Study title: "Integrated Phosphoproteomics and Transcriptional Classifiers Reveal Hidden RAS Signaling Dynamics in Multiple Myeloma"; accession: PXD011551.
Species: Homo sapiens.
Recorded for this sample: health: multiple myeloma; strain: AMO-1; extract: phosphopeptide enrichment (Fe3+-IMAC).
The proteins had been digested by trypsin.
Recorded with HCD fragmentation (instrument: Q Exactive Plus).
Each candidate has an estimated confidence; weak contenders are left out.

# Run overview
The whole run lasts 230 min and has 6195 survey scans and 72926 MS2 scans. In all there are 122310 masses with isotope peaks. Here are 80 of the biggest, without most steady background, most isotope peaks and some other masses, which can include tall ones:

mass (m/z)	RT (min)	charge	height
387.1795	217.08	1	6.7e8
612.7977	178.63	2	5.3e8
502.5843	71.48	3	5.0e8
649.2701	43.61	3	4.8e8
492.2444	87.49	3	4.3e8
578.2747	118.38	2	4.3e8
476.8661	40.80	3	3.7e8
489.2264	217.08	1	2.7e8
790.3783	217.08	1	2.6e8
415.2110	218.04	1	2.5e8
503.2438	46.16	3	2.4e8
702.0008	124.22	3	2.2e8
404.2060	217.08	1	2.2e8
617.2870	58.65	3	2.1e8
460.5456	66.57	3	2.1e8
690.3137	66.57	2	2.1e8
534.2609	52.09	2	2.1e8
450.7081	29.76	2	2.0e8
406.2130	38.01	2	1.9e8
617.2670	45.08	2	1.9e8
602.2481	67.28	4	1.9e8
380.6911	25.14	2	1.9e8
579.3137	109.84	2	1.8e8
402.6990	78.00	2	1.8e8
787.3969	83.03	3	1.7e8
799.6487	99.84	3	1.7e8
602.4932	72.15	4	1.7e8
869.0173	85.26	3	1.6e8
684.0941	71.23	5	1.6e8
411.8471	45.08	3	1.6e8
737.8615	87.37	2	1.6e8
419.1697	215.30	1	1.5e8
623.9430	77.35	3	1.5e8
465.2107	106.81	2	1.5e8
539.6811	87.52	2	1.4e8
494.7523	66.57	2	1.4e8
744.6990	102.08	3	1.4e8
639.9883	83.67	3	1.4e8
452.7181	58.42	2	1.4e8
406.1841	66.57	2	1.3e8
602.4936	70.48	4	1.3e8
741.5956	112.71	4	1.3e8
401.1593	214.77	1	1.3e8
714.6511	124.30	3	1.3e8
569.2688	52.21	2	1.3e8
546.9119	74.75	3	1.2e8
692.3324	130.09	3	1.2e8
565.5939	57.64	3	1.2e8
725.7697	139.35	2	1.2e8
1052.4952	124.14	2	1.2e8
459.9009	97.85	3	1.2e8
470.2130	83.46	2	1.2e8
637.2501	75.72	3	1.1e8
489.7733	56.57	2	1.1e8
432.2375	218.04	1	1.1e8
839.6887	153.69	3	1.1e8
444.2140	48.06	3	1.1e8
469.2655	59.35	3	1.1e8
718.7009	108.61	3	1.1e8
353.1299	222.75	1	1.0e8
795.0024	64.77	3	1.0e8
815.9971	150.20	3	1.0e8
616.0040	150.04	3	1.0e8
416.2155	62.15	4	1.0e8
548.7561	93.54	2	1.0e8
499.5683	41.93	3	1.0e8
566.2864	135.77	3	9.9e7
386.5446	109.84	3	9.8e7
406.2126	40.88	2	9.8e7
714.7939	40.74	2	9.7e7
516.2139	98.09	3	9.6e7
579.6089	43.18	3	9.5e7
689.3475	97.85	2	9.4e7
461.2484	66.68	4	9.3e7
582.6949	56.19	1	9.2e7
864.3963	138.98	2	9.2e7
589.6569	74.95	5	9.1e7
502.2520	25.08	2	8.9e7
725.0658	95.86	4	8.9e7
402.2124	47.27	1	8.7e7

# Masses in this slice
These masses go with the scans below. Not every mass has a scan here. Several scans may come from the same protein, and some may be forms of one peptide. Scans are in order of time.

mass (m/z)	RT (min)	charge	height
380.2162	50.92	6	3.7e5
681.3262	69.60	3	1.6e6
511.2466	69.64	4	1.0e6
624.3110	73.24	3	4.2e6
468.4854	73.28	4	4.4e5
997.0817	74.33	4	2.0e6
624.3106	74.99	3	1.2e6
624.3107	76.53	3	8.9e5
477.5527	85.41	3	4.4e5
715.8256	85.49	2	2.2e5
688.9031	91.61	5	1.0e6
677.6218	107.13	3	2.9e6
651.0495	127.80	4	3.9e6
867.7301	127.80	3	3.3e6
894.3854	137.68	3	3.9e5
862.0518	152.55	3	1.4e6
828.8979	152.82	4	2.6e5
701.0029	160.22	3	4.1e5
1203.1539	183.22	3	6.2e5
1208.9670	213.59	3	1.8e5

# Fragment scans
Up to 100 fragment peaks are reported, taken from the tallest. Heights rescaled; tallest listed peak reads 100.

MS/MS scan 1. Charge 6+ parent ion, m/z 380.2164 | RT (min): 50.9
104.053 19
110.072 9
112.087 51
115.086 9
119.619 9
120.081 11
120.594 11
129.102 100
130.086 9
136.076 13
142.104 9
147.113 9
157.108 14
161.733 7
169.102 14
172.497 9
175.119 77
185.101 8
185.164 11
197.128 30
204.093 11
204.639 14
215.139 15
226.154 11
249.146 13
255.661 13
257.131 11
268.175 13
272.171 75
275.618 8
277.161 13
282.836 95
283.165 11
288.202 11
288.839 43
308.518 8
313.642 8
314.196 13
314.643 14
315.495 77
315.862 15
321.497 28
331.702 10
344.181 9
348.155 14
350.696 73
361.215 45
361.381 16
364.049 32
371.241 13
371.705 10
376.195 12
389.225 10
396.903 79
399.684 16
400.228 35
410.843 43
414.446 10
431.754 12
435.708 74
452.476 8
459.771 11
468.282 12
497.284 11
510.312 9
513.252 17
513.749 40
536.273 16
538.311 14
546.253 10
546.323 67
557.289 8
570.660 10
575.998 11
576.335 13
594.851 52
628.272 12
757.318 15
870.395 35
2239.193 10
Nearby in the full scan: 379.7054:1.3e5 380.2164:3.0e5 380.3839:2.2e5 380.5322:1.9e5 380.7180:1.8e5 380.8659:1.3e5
Annotation: y11 3+ 396.90, y1 175.12, y2 272.17, y10 2+ 546.32, y11 2+ 594.85, imm(R-NH3) 112.09, y3 400.23, b9-NH3 2+ 536.27, y1-H2O 157.11, y16 3+ iso1 576.34, b5-H3PO4 2+ 255.66, y4 2+ 249.15, b2-NH3 268.18, y8 2+ 468.28, y16 3+ 576.00, y4 497.28, y8-NH3 2+ 459.77, b5-H3PO4 510.31
Suggested sequence: KRS(ph)VGQRPVPGVGRPKPQPR (probable)
From: Unconventional myosin-If (MYO1F, O00160)

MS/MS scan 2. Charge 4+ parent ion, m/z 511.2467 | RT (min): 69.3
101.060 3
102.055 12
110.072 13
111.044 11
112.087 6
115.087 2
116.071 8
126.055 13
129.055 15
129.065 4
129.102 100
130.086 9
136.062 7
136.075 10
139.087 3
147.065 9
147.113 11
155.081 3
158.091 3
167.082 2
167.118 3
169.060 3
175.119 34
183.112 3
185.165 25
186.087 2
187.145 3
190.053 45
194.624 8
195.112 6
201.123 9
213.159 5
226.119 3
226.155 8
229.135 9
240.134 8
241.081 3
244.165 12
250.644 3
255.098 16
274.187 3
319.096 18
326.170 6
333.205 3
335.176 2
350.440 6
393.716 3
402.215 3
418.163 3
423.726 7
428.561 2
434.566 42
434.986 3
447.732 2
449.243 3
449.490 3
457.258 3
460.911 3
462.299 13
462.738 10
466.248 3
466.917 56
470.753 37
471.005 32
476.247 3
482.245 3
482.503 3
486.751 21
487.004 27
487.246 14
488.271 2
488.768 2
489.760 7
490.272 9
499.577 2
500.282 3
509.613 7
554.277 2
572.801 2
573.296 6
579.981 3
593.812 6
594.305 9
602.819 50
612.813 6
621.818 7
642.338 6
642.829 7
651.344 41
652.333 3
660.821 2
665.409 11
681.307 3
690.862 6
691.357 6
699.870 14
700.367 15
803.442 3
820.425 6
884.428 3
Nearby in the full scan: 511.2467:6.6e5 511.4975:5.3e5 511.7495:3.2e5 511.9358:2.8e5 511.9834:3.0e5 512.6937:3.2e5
Annotation: y11-H3PO4 2+ 602.82, b1 190.05, y12-H3PO4 2+ 651.34, y1 175.12, prec-H3PO4 4+ iso1 487.00, prec-H3PO4 4+ 486.75, b2 319.10, b2-CH4SO 255.10, y13-H3PO4 2+ iso1 700.37, y13-H3PO4 2+ 699.87, imm(E) 102.06, y4-H3PO4 2+ 229.14, y3 3+ 130.09, y3 2+ 194.62, imm(R-NH3) 112.09, b3 418.16, y1-NH3 158.09, y4-H3PO4 457.26, y8-H3PO4 2+ 447.73, y6-H3PO4 2+ 335.18, y13 3+ 499.58
Suggested sequence: (ac)-M(ox)EVKPPPGRPQPDS(ph)GRR (confident)
From: Heterogeneous nuclear ribonucleoprotein A3 (HNRNPA3, P51991)

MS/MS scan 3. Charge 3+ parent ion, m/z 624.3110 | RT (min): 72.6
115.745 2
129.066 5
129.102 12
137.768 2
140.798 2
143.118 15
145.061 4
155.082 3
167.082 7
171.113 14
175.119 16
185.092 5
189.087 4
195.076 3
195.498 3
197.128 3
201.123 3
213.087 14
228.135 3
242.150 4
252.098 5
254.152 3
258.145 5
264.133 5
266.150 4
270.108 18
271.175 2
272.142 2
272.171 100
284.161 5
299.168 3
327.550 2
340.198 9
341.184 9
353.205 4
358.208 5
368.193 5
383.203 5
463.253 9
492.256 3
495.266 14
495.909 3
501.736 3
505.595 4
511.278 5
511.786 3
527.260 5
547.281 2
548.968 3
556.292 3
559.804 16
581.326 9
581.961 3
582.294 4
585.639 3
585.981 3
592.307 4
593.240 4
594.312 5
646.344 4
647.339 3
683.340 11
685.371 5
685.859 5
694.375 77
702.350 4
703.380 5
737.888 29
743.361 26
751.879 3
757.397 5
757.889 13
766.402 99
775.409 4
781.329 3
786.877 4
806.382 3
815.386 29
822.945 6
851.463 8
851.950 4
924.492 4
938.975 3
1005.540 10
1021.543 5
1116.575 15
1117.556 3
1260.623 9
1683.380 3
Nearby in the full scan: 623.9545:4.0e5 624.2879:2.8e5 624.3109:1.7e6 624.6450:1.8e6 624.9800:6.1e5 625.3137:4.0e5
Annotation: y2 272.17, y15-H3PO4 2+ 766.40, y13-H3PO4 2+ 694.38, y15 2+ 815.39, y14-H3PO4 2+ 737.89, y13 2+ 743.36, y1 175.12, int GL-CO 143.12, y5-H3PO4 495.27, int GL 171.11, y7-H3PO4 683.34, y10-H3PO4 1005.54, y11-H3PO4 2+ 581.33, y17-H3PO4 2+ 851.46, int SP-H2O 167.08, y16-H3PO4 2+ 822.95, b2 129.07, int LGS 258.15, int PER 383.20, int SP 185.09, b5-H2O 368.19, int GS 145.06, y5 593.24, y6-H3PO4 582.29, int TS 189.09, y14 2+ 786.88, b3 242.15, y15-H2O 2+ 806.38, int PG 155.08, y7 781.33, int GLG 228.14, b4 299.17, a4 271.18
Suggested sequence: AGLGSPERPPKTSPGS(ph)PR (confident)
From: Coiled-coil domain-containing protein 86 (CCDC86, Q9H6F5)

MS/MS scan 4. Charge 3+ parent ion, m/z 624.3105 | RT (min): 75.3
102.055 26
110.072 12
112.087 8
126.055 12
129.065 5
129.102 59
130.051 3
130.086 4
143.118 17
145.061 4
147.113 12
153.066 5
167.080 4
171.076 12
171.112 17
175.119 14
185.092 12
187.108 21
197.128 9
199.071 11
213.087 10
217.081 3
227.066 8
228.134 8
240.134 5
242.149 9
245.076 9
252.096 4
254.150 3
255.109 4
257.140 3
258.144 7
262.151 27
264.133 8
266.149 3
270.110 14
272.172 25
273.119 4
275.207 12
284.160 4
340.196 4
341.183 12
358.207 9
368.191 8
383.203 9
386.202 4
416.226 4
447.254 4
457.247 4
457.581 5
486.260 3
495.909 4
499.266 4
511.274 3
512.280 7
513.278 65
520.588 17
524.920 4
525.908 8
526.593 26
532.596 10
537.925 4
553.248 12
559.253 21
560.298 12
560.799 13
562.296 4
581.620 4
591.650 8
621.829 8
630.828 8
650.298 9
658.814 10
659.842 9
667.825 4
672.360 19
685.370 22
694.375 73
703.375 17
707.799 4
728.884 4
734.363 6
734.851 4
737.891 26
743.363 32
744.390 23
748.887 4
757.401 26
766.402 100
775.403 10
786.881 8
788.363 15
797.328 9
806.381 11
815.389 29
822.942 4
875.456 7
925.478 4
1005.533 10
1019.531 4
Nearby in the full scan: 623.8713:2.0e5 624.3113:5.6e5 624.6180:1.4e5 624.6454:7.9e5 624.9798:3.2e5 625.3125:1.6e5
Same precursor as scan 3, but 3 min later. A modification may sit on another residue here, which would move the fragments between the two sites. The peaks in common include that scan's b2, b3, y1, y2, y13 2+, y14 2+ and y15 2+.
Annotation: y15-H3PO4 2+ 766.40, y13-H3PO4 2+ 694.38, y5 513.28, y13 2+ 743.36, y15 2+ 815.39, y14-H3PO4 2+ 737.89, imm(E) 102.06, y2 272.17, y1 175.12, y15-H2O 2+ 806.38, y10-H3PO4 1005.53, a5 358.21, int PER 383.20, b3 242.15, b5-H2O 368.19, imm(R-NH3) 112.09, prec-H3PO4 3+ 591.65, int GLG 228.13, y14 2+ 786.88, int LGS 258.14, y13-H2O 2+ 734.36, b2 129.07, int LGS-H2O 240.13, b5 386.20, y4 416.23, y16 3+ 581.62, y16-H3PO4 2+ 822.94, y13-NH3 2+ 734.85, y5 2+ 257.14
Suggested sequence: AGLGSPERPPKTS(ph)PGSPR (likely); alternatively AGLGSPERPPKT(ph)SPGSPR (unlikely)
The peaks do not settle the modification site.
From: Coiled-coil domain-containing protein 86 (CCDC86, Q9H6F5)

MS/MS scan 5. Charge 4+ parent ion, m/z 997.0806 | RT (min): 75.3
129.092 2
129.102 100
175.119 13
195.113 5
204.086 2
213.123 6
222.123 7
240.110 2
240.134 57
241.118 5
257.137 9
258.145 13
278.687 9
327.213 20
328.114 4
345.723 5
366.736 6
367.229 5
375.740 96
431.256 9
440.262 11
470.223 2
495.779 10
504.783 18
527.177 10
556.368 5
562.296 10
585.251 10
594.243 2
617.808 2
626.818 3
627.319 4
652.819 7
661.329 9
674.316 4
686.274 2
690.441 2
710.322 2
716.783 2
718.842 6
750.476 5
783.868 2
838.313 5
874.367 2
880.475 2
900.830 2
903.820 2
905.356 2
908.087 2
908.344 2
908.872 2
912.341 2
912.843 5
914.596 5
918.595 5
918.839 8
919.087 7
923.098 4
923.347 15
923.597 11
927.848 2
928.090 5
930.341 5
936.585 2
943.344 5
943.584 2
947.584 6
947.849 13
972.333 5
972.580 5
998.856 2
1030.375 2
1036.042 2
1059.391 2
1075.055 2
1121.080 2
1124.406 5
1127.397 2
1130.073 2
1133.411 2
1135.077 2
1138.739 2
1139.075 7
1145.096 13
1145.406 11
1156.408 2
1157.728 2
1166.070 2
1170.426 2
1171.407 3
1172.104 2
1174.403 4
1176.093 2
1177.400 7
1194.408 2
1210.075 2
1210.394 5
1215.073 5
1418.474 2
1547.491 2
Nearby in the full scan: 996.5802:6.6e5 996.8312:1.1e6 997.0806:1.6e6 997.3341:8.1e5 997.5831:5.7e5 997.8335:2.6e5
Annotation: none made
Suggested sequence: no reliable match

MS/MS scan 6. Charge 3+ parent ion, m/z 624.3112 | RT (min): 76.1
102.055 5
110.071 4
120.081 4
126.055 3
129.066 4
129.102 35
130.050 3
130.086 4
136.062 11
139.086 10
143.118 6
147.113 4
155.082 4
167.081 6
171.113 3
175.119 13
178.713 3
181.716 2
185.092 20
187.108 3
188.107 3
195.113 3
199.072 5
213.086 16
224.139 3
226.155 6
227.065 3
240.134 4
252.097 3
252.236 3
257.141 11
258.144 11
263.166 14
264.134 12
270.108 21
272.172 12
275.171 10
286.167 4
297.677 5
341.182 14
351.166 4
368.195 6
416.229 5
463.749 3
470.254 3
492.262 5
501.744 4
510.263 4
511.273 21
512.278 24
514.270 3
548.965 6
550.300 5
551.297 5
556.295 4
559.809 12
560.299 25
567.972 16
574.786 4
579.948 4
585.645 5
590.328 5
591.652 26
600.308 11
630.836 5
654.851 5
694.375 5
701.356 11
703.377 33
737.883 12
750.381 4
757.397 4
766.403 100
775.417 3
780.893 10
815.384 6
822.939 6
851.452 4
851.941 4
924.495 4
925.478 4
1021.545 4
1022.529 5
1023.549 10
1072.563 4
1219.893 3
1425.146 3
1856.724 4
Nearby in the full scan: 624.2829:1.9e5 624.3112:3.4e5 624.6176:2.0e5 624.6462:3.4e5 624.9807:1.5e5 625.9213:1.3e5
The same precursor as scan 3, but 4 min later. A modification may sit on another residue here, which would move the fragments between the two sites. Recurring here: scan 3's b2, y1, y2 and y15 2+.
Annotation: y15-H3PO4 2+ 766.40, y13 2+ 703.38, prec-H3PO4 3+ 591.65, y10 2+ 512.28, int SP 185.09, y1 175.12, y14-H3PO4 2+ 737.88, y2 272.17, y7 701.36, y5 2+ 257.14, y6 600.31, y10 1023.55, int SP-H2O 167.08, y15 2+ 815.38, y16-H3PO4 2+ 822.94, int GL-CO 143.12, b5-H3PO4 368.20, int PK 226.16, b13-H3PO4 2+ 630.84, imm(E) 102.06, y4 416.23, y12 2+ 654.85, y13-H2O 2+ 694.38, y11 2+ 590.33, b8-H3PO4 750.38, b2 129.07, y17-H3PO4 2+ 851.45, int PG 155.08, b11-H3PO4 1072.56, y9 2+ 463.75, int GL 171.11, b3-H2O 224.14, int PP 195.11
Suggested sequence: AGLGS(ph)PERPPKTSPGSPR (confident)
From: Coiled-coil domain-containing protein 86 (CCDC86, Q9H6F5)

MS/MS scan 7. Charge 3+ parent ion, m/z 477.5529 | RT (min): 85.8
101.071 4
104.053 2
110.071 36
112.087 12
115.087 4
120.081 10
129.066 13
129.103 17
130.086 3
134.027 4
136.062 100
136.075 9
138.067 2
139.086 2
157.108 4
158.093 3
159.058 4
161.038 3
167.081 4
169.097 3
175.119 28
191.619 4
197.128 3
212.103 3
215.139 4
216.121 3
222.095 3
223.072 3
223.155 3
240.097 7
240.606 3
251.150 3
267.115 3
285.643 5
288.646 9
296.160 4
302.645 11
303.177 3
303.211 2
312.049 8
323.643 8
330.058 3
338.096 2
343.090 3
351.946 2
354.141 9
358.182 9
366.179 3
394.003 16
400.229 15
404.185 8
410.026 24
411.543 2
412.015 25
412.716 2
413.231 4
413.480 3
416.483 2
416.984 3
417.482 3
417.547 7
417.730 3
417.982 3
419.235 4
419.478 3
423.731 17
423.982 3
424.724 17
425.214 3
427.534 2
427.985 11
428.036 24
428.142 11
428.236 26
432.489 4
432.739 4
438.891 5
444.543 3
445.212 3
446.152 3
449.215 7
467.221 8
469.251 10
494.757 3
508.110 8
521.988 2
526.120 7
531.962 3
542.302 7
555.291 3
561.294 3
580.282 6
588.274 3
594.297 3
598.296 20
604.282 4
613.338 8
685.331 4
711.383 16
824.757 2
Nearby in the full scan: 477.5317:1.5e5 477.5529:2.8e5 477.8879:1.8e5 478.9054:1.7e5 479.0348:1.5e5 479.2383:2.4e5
Annotation: imm(H) 110.07, y1 175.12, y5-H3PO4 598.30, y7-H3PO4 2+ 424.72, y6-H3PO4 711.38, y3 400.23, imm(R-NH3) 112.09, b5-H2O 2+ 302.65, y4-H3PO4 469.25, b3-H2O 354.14, b4-H2O 467.22, b2-NH3 240.10, b5-H2O 604.28, y1-H2O 157.11, a1 101.07, int DLH 366.18, y2 303.18, y1-NH3 158.09
Suggested sequence: QQDLHLES(ph)PQR (confident)
From: Coiled-coil domain-containing protein 86 (CCDC86, Q9H6F5)

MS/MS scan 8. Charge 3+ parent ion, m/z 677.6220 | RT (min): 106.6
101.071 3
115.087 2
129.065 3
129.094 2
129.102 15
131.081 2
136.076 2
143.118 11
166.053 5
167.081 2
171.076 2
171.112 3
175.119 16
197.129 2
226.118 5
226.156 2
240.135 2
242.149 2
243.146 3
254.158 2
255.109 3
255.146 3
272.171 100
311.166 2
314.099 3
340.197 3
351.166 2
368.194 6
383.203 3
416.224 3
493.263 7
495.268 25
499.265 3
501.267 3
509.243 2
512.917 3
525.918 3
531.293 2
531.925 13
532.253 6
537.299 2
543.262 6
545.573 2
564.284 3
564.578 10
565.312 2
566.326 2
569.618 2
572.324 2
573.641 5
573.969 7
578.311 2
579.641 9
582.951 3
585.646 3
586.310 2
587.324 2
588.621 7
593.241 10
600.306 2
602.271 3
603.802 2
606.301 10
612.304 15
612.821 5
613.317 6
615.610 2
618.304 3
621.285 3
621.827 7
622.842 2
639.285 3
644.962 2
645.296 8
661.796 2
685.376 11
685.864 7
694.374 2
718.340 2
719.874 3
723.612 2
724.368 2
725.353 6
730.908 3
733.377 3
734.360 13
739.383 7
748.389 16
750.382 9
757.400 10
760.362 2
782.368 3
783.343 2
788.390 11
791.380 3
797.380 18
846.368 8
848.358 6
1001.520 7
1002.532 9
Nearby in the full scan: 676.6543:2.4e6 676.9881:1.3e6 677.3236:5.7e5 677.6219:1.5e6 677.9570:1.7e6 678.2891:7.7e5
Compared with scan 6, this peptide measures about 159.93 Da heavier. The peaks in common include that scan's b2, y1 and y2. Shifted by that mass, divided by the ion's charge: scan 6's y13 2+ to 783.34.
Annotation: y2 272.17, y5-H3PO4 495.27, y1 175.12, y13-H3PO4 2+ 734.36, y5 593.24, b8-H3PO4 750.38, y15-H3PO4 2+ 846.37, b5-H3PO4 368.19, y10-H3PO4 2+ 543.26, b8 848.36, int PER 383.20, b2 129.07, y2-NH3 255.15, a2 101.07, y13 2+ 783.34, b3 242.15, b12-H3PO4 2+ 587.32, prec-H3PO4 3+ 644.96, y2-H2O 254.16
Suggested sequence: AGLGS(ph)PERPPKTS(ph)PGS(ph)PR (likely)
From: Coiled-coil domain-containing protein 86 (CCDC86, Q9H6F5), if the peptide is right

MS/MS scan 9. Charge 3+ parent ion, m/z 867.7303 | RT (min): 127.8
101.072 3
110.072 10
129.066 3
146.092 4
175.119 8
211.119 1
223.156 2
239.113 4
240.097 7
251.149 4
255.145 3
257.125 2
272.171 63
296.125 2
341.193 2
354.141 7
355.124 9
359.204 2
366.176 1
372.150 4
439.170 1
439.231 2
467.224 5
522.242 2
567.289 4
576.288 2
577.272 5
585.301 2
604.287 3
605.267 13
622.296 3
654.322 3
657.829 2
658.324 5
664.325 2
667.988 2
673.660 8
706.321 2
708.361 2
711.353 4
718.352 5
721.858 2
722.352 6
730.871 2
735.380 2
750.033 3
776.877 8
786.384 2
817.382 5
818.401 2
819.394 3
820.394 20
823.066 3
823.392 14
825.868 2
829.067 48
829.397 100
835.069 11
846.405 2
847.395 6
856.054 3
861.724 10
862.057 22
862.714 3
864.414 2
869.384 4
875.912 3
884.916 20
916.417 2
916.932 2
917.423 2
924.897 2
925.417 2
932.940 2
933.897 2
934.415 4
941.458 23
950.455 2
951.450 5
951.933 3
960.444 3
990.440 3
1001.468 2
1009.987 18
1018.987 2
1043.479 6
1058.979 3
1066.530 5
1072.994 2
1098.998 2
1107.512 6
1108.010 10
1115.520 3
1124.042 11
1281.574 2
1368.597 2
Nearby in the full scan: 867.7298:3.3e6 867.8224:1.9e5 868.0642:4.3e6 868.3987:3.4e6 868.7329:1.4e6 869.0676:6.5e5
Annotation: y2 272.17, y16-H3PO4 2+ 941.46, prec-NH3 3+ 862.06, y15-H3PO4 2+ 884.92, y14-H3PO4 2+ 820.39, y17-H3PO4 2+ 1009.99, b5-NH3 605.27, y19-H3PO4 2+ 1124.04, prec-H3PO4 3+ 835.07, prec-H2O 3+ 861.72, imm(H) 110.07, b3-NH3 355.12, y13-H3PO4 2+ 776.88, y1 175.12, b3-H2O 354.14, b2-NH3 240.10, b12-NH3 2+ 722.35, y9-H3PO4 1043.48, b7-NH3 847.40, b8 951.45, y7-H3PO4 817.38, y18-H3PO4 2+ 1066.53, b11-NH3 2+ 658.32, b6-NH3 718.35, b4-H2O 467.22, y14 2+ 869.38, b8-NH3 934.42, int LH 251.15, y5-H2O 567.29, b2-H2O 239.11, b3 372.15, y17 2+ 1058.98, b5 622.30, y16 2+ 990.44, a1 101.07, b5-H2O 604.29, y18 2+ 1115.52, y6-H3PO4 654.32, y2-NH3 255.15, y13 2+ 825.87, y5 585.30, y15 2+ 933.90, b6 735.38, b2 257.13, b15-NH3 2+ 916.93, b11-H2O 2+ 657.83, b7-H2O 846.41, y3-H2O 341.19, b12 2+ 730.87, y9-H3PO4 2+ 522.24, y11-H3PO4 2+ 664.33, b7 864.41, b12-H2O 2+ 721.86, int LH-CO 223.16, y15-H2O 2+ 924.90, y3 359.20, b18-H3PO4 2+ 1072.99, int DLH 366.18
Suggested sequence: QQDLHLESPQRQPEYS(ph)PESPR (likely); alternatively QQDLHLESPQRQPEYSPES(ph)PR (unlikely)
The peaks do not settle the modification site.
From: Coiled-coil domain-containing protein 86 (CCDC86, Q9H6F5)

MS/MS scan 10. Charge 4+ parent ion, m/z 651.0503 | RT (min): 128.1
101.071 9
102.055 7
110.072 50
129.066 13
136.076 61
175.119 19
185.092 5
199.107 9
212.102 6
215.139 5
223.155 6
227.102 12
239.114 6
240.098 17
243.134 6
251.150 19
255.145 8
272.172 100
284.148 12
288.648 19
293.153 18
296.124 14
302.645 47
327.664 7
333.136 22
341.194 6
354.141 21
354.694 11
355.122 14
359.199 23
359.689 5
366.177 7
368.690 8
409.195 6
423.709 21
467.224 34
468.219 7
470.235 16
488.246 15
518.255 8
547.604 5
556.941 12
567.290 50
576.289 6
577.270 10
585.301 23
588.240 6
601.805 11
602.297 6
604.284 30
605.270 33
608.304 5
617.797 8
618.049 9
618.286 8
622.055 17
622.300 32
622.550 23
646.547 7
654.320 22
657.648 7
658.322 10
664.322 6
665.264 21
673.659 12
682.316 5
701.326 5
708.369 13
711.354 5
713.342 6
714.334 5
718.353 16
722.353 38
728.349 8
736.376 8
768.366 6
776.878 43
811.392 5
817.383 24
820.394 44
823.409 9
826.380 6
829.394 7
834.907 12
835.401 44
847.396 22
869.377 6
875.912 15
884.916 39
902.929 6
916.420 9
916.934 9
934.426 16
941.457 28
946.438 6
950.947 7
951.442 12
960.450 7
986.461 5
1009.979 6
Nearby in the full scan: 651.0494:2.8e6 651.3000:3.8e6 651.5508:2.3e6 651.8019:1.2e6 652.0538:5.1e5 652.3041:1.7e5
Annotation: y2 272.17, imm(Y) 136.08, imm(H) 110.07, y5-H3PO4 567.29, b5-H2O 2+ 302.65, y14-H3PO4 2+ 820.39, b14-NH3 2+ 835.40, y13-H3PO4 2+ 776.88, y15-H3PO4 2+ 884.92, b12-NH3 2+ 722.35, b4-H2O 467.22, b5-NH3 605.27, b5-H2O 604.28, y16-H3PO4 2+ 941.46, y7-H3PO4 817.38, y6-H3PO4 654.32, y5 2+ 333.14, b7-NH3 847.40, b7-H2O 2+ 423.71, b3-H2O 354.14, y5 665.26, y1 175.12, int LH 251.15, b2-NH3 240.10, b8-NH3 934.43, y4-H3PO4 470.24, b6-NH3 718.35, b3-NH3 355.12, y5-H3PO4 2+ 284.15, int PE 227.10, b14-H2O 2+ 834.91, b11-NH3 2+ 658.32, int PE-CO 199.11, a1 101.07, b15-NH3 2+ 916.93, int PQRQPE 736.38, y12-H3PO4 2+ 728.35, y2-NH3 255.15, y6-H3PO4 2+ 327.66, int DLH 366.18, imm(E) 102.06, prec-H2O 4+ 646.55, b16-NH3 2+ 960.45, int LE 243.13, y14 2+ 869.38, y7-H3PO4 2+ 409.20, y3-H3PO4 341.19, y17-H3PO4 2+ 1009.98, int LH-CO 223.16, b2-H2O 239.11, y11-H3PO4 2+ 664.32, int SP 185.09, int LE-CO 215.14
Suggested sequence: QQDLHLESPQRQPEYSPES(ph)PR (probable); alternatively QQDLHLESPQRQPEYS(ph)PESPR (unlikely)
The peaks do not settle the modification site.
From: Coiled-coil domain-containing protein 86 (CCDC86, Q9H6F5)

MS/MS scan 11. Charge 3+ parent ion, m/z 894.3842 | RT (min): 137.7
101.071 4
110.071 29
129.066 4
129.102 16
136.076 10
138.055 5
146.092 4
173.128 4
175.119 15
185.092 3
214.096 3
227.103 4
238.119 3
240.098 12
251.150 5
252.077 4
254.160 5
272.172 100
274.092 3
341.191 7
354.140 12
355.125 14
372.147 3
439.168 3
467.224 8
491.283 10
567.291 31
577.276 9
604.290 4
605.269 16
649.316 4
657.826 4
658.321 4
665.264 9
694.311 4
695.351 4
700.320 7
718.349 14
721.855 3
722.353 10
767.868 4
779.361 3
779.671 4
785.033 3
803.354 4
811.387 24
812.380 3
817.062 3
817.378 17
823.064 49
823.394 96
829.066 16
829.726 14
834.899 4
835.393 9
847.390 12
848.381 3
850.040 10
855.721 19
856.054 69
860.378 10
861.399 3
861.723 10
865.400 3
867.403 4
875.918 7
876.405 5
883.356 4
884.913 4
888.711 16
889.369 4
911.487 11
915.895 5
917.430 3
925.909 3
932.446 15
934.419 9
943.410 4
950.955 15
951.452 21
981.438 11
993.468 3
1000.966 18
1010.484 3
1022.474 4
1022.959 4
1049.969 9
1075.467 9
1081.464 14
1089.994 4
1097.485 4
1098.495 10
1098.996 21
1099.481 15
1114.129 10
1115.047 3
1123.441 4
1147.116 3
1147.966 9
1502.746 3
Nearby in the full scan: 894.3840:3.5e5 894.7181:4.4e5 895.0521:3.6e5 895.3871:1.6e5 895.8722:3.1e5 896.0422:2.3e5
Relative to scan 10, the neutral mass is about 79.96 Da heavier. Recurring here: scan 10's y1, y2 and y5.
Annotation: y2 272.17, y5-H3PO4 567.29, imm(H) 110.07, b8 951.45, b5-NH3 605.27, prec-NH3 3+ 888.71, y1 175.12, b6-NH3 718.35, b3-NH3 355.13, b3-H2O 354.14, b2-NH3 240.10, b7-NH3 847.39, y16-H3PO4 2+ 981.44, y14-H3PO4 2+ 860.38, prec-H3PO4 3+ 861.72, b12-NH3 2+ 722.35, imm(Y) 136.08, b14-NH3 2+ 835.39, b8-NH3 934.42, y17-H3PO4 2+ 1049.97, y5 665.26, b4-H2O 467.22, y3-H3PO4 341.19, y2-H2O 254.16, a1 101.07, b5-H2O 604.29, b11-NH3 2+ 658.32, b14-H2O 2+ 834.90, b11-H2O 2+ 657.83, y9-H3PO4 1123.44, b12-H2O 2+ 721.86, b3 372.15, y3 439.17
Suggested sequence: QQDLHLESPQRQPEYS(ph)PES(ph)PR (likely); alternatively QQDLHLESPQRQPEY(ph)SPES(ph)PR (unlikely)
The peaks do not settle the modification site.
From: Coiled-coil domain-containing protein 86 (CCDC86, Q9H6F5)

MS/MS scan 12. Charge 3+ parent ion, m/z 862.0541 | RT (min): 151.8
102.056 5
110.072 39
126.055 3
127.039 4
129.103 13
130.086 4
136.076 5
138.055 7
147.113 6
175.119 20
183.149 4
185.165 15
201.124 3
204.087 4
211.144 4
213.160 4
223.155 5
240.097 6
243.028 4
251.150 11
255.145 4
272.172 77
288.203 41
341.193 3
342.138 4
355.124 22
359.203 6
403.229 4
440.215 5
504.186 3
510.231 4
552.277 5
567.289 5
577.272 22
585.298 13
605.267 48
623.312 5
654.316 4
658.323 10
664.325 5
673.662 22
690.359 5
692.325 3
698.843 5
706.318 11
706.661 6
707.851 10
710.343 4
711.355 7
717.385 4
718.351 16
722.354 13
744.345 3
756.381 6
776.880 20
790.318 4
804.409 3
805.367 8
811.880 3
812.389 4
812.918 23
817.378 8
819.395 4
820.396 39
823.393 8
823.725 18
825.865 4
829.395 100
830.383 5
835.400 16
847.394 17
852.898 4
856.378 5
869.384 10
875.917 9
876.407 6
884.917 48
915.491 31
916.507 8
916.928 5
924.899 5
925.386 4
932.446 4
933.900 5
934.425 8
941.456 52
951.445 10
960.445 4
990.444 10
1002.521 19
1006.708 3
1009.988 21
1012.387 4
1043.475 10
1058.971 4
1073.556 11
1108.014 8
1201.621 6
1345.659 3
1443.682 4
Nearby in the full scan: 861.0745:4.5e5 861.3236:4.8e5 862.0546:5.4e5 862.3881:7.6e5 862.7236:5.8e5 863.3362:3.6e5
Compared with scan 10, this peptide measures about 17.03 Da lighter. The peaks in common include scan 10's y1, y2 and y14 2+.
Annotation: prec-H3PO4 3+ 829.40, y2 272.17, y16-H3PO4 2+ 941.46, b5 605.27, y15-H3PO4 2+ 884.92, imm(H) 110.07, y14-H3PO4 2+ 820.40, b3 355.12, a5 577.27, y17-H3PO4 2+ 1009.99, y1 175.12, y13-H3PO4 2+ 776.88, b7 847.39, b14 2+ 835.40, b6 718.35, b12 2+ 722.35, y5 585.30, int LH 251.15, b11 2+ 658.32, y9-H3PO4 1043.48, y16 2+ 990.44, b16-H3PO4 2+ 951.45, y14 2+ 869.38, b8 934.43, y7-H3PO4 817.38, b19-H3PO4 2+ 1108.01, y3 359.20, b2 240.10, a6 690.36, imm(Y) 136.08, int LH-CO 223.16, y5-H2O 567.29, imm(E) 102.06, y15-H2O 2+ 924.90, prec-NH3 3+ 856.38, y15 2+ 933.90, y11-H3PO4 2+ 664.33, b15 2+ 916.93, a7 819.40, y17 2+ 1058.97, b12 1443.68, y2-NH3 255.15, y6-H3PO4 654.32, y13 2+ 825.87, y15-NH3 2+ 925.39, y3-H2O 341.19
Suggested sequence: (pyro)-QQDLHLESPQRQPEYS(ph)PESPR (confident)
From: Coiled-coil domain-containing protein 86 (CCDC86, Q9H6F5)

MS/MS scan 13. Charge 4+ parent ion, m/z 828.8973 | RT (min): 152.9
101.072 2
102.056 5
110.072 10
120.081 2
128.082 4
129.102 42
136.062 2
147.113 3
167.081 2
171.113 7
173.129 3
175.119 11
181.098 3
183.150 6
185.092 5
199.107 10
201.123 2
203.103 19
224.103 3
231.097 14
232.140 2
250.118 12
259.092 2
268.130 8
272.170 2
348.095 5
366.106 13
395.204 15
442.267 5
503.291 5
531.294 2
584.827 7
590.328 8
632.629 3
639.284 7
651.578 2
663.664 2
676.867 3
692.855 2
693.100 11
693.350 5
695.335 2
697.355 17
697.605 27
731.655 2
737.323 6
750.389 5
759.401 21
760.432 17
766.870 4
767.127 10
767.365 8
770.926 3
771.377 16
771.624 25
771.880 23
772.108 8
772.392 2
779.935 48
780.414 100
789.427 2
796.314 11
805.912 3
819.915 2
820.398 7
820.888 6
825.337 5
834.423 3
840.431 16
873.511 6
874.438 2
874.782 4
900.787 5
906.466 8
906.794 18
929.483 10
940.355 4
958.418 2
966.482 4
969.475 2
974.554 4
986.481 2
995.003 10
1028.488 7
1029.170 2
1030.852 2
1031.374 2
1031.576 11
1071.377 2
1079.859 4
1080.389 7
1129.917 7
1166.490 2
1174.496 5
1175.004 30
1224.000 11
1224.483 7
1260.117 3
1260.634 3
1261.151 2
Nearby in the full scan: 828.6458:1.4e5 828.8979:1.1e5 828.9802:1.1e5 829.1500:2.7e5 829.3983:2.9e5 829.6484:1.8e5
Annotation: y31 4+ iso1 771.62, y31 4+ iso2 771.88, a2 203.10, y28 3+ iso1 906.79, y8 760.43, y26 3+ 840.43, y31 4+ 771.38, b2 231.10, y11 1031.58, y1 175.12, imm(H) 110.07, y21 2+ 995.00, y6 590.33, y28 3+ 906.47, y12 2+ 584.83, y9 873.51, imm(E) 102.06, y5 503.29, y10 974.55, y20 2+ 966.48, y26 2+ 1260.12, y17 2+ 805.91, y14 2+ 676.87, y21 3+ 663.66, y2 232.14, imm(F) 120.08, y21-NH3 2+ 986.48, y18 2+ 874.44
Suggested sequence: TEPTS(ph)PTPSAFKGPSHSGNPSHGTLGLSGTLGR (possible); alternatively TEPTSPT(ph)PSAFKGPSHSGNPSHGTLGLSGTLGR (unlikely); alternatively TEPT(ph)SPTPSAFKGPSHSGNPSHGTLGLSGTLGR (unlikely); alternatively TEPTSPTPS(ph)AFKGPSHSGNPSHGTLGLSGTLGR (unlikely)
The peaks do not settle the modification site.
From: Proline and serine-rich protein 1 (PROSER1, Q86XN7)

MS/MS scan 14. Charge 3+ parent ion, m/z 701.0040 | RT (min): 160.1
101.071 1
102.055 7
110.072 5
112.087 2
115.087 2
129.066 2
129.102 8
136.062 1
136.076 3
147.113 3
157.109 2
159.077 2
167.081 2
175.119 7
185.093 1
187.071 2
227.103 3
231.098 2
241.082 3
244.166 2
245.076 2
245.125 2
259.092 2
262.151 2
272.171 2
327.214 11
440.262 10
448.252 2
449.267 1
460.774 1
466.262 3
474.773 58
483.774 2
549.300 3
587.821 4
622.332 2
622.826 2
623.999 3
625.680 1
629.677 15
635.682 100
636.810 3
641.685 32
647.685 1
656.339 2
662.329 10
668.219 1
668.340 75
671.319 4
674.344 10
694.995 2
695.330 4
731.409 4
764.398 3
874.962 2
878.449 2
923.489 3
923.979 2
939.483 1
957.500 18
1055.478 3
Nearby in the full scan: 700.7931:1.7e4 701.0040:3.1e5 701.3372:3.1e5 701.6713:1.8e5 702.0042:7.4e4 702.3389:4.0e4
Annotation: prec-H3PO4 3+ 668.34, b9-H3PO4 2+ 474.77, y9-H3PO4 957.50, b3 327.21, b8 2+ 440.26, imm(E) 102.06, y1 175.12, b12-H3PO4 2+ 671.32, y7-H3PO4 731.41, prec-NH3 3+ 695.33, b11-H3PO4 2+ 587.82, y5 549.30, b11 2+ 636.81, int PE 227.10, y9 1055.48, imm(R-NH3) 112.09, prec-H2O 3+ 695.00, y4 448.25, y2-NH3 245.13, y2 262.15, y1-H2O 157.11
Suggested sequence: RLGGLRPES(ph)PES(ph)LTSVSR (probable)
From: Coiled-coil domain-containing protein 86 (CCDC86, Q9H6F5)

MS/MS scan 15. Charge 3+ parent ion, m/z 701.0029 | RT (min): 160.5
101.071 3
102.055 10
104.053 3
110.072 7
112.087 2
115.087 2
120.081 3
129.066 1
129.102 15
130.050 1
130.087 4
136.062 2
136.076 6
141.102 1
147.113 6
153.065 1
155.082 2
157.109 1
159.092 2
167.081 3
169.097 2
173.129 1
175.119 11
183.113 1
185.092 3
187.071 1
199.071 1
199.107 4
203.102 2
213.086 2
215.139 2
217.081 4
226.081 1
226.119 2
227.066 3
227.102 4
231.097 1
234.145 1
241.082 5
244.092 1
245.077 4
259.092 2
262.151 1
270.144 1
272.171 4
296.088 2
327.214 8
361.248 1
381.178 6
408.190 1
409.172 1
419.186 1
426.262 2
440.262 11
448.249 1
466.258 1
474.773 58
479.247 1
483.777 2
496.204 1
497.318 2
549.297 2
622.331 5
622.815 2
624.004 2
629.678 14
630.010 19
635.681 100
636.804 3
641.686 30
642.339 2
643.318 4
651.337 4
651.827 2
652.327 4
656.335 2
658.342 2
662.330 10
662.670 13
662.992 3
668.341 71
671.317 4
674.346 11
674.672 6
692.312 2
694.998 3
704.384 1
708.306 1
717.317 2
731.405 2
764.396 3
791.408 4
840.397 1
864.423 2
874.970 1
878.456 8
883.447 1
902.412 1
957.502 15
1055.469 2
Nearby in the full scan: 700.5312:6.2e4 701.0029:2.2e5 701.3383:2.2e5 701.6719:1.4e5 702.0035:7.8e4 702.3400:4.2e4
Same precursor as scan 14 and at about the same time. The peaks in common include that scan's b3, b8 2+, b11 2+, y1, y2, y4, y5 and y9.
Annotation: prec-H3PO4 3+ 668.34, b9-H3PO4 2+ 474.77, y9-H3PO4 957.50, y1 175.12, b8 2+ 440.26, imm(E) 102.06, b3 327.21, b12-H3PO4 2+ 671.32, b11 2+ 636.80, prec-H2O 3+ 695.00, y7-H3PO4 731.41, y5 549.30, imm(R-NH3) 112.09, y9 1055.47, b5 497.32, y1-H2O 157.11, y9-H3PO4 2+ 479.25, y2 262.15, y4 448.25
Suggested sequence: RLGGLRPES(ph)PES(ph)LTSVSR (confident)
From: Coiled-coil domain-containing protein 86 (CCDC86, Q9H6F5)

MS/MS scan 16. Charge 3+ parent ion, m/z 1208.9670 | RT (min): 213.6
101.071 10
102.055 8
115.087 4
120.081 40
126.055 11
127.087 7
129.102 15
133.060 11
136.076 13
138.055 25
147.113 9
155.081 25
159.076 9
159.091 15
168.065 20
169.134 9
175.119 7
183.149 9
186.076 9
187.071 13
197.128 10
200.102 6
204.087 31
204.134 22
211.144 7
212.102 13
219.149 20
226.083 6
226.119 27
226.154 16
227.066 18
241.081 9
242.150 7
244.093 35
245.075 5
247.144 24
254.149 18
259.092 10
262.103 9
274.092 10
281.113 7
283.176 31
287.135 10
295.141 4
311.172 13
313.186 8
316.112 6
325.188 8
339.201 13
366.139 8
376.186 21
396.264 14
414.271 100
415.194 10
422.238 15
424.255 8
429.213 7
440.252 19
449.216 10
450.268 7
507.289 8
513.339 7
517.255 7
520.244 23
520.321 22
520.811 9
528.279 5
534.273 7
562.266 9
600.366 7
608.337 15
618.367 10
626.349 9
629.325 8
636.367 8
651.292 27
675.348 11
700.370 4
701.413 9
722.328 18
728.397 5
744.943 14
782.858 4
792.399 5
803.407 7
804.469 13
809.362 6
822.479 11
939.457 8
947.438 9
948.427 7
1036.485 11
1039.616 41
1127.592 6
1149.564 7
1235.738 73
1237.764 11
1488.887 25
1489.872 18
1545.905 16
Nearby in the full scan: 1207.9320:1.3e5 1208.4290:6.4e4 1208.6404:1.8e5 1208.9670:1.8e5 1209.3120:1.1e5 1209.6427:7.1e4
Annotation: y4 414.27, y12 1235.74, y10 1039.62, int GPA 226.12, y15 1488.89, b2-H2O 155.08, y2 204.13, int PQLT 440.25, int PGV 254.15, y16 1545.91, y1-H2O 129.10, int PVPQ 422.24, y4-H2O 396.26, y15 2+ 744.94, int PQL 339.20, int GPG 212.10, int GPGV 311.17, int QSAQ 415.19, int QSA 287.14, y12 2+ 618.37, imm(Q) 101.07, y1 147.11, y7 701.41, int PQLTSV 626.35, int AQL 313.19, int VPQ 325.19, y5 513.34, int PGVPV 450.27, y6 600.37, int ALG 242.15
Suggested sequence: ATSGPAAMAS(ph)QVLTQSAQLALGPGVPVPQLTSVPLGK via the M+2 peak (unlikely); alternatively ATSGPAAMASQVLTQS(ph)AQLALGPGVPVPQLTSVPLGK via the M+2 peak (unlikely); alternatively ATSGPAAMASQVLT(ph)QSAQLALGPGVPVPQLTSVPLGK via the M+2 peak (unlikely); alternatively ATS(ph)GPAAMASQVLTQSAQLALGPGVPVPQLTSVPLGK via the M+2 peak (unlikely)
The peaks do not settle the modification site.
From: Glucocorticoid modulatory element-binding protein 2 (GMEB2, Q9UKD1), if the peptide is right

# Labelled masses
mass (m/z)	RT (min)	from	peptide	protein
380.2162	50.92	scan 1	KRS(ph)VGQRPVPGVGRPKPQPR	MYO1F
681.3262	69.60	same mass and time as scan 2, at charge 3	(ac)-M(ox)EVKPPPGRPQPDS(ph)GRR	HNRNPA3
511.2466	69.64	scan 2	(ac)-M(ox)EVKPPPGRPQPDS(ph)GRR	HNRNPA3
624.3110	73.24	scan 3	AGLGSPERPPKTSPGS(ph)PR	CCDC86
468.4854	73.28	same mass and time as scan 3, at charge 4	AGLGSPERPPKTSPGS(ph)PR	CCDC86
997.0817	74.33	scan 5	not assigned	-
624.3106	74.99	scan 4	AGLGSPERPPKTS(ph)PGSPR (site uncertain)	CCDC86
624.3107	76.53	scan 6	AGLGS(ph)PERPPKTSPGSPR	CCDC86
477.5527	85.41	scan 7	QQDLHLES(ph)PQR	CCDC86
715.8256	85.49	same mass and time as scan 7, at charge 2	QQDLHLES(ph)PQR	CCDC86
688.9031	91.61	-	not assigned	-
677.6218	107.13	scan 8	AGLGS(ph)PERPPKTS(ph)PGS(ph)PR (uncertain)	CCDC86, if the peptide is right
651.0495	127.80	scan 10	QQDLHLESPQRQPEYSPES(ph)PR (site uncertain)	CCDC86
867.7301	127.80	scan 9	QQDLHLESPQRQPEYS(ph)PESPR (site uncertain)	CCDC86
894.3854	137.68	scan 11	QQDLHLESPQRQPEYS(ph)PES(ph)PR (site uncertain)	CCDC86
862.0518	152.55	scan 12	(pyro)-QQDLHLESPQRQPEYS(ph)PESPR	CCDC86
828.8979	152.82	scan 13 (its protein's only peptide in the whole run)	TEPTS(ph)PTPSAFKGPSHSGNPSHGTLGLSGTLGR (site uncertain)	PROSER1 (rests on one peptide)
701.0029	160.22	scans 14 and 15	RLGGLRPES(ph)PES(ph)LTSVSR	CCDC86
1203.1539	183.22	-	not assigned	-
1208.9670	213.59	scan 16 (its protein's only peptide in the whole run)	ATSGPAAMAS(ph)QVLTQSAQLALGPGVPVPQLTSVPLGK via the M+2 peak (only a guess)	GMEB2, if the peptide is right (rests on one peptide)

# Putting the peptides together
- Scans 3, 4, 6, 7, 9, 10, 11, 12, 14 and 15: 4 peptides of Coiled-coil domain-containing protein 86 (CCDC86, Q9H6F5). These scans cover residues 10-27, 54-71 and 95-115 of its 360 residues. Scan 8 may belong here too.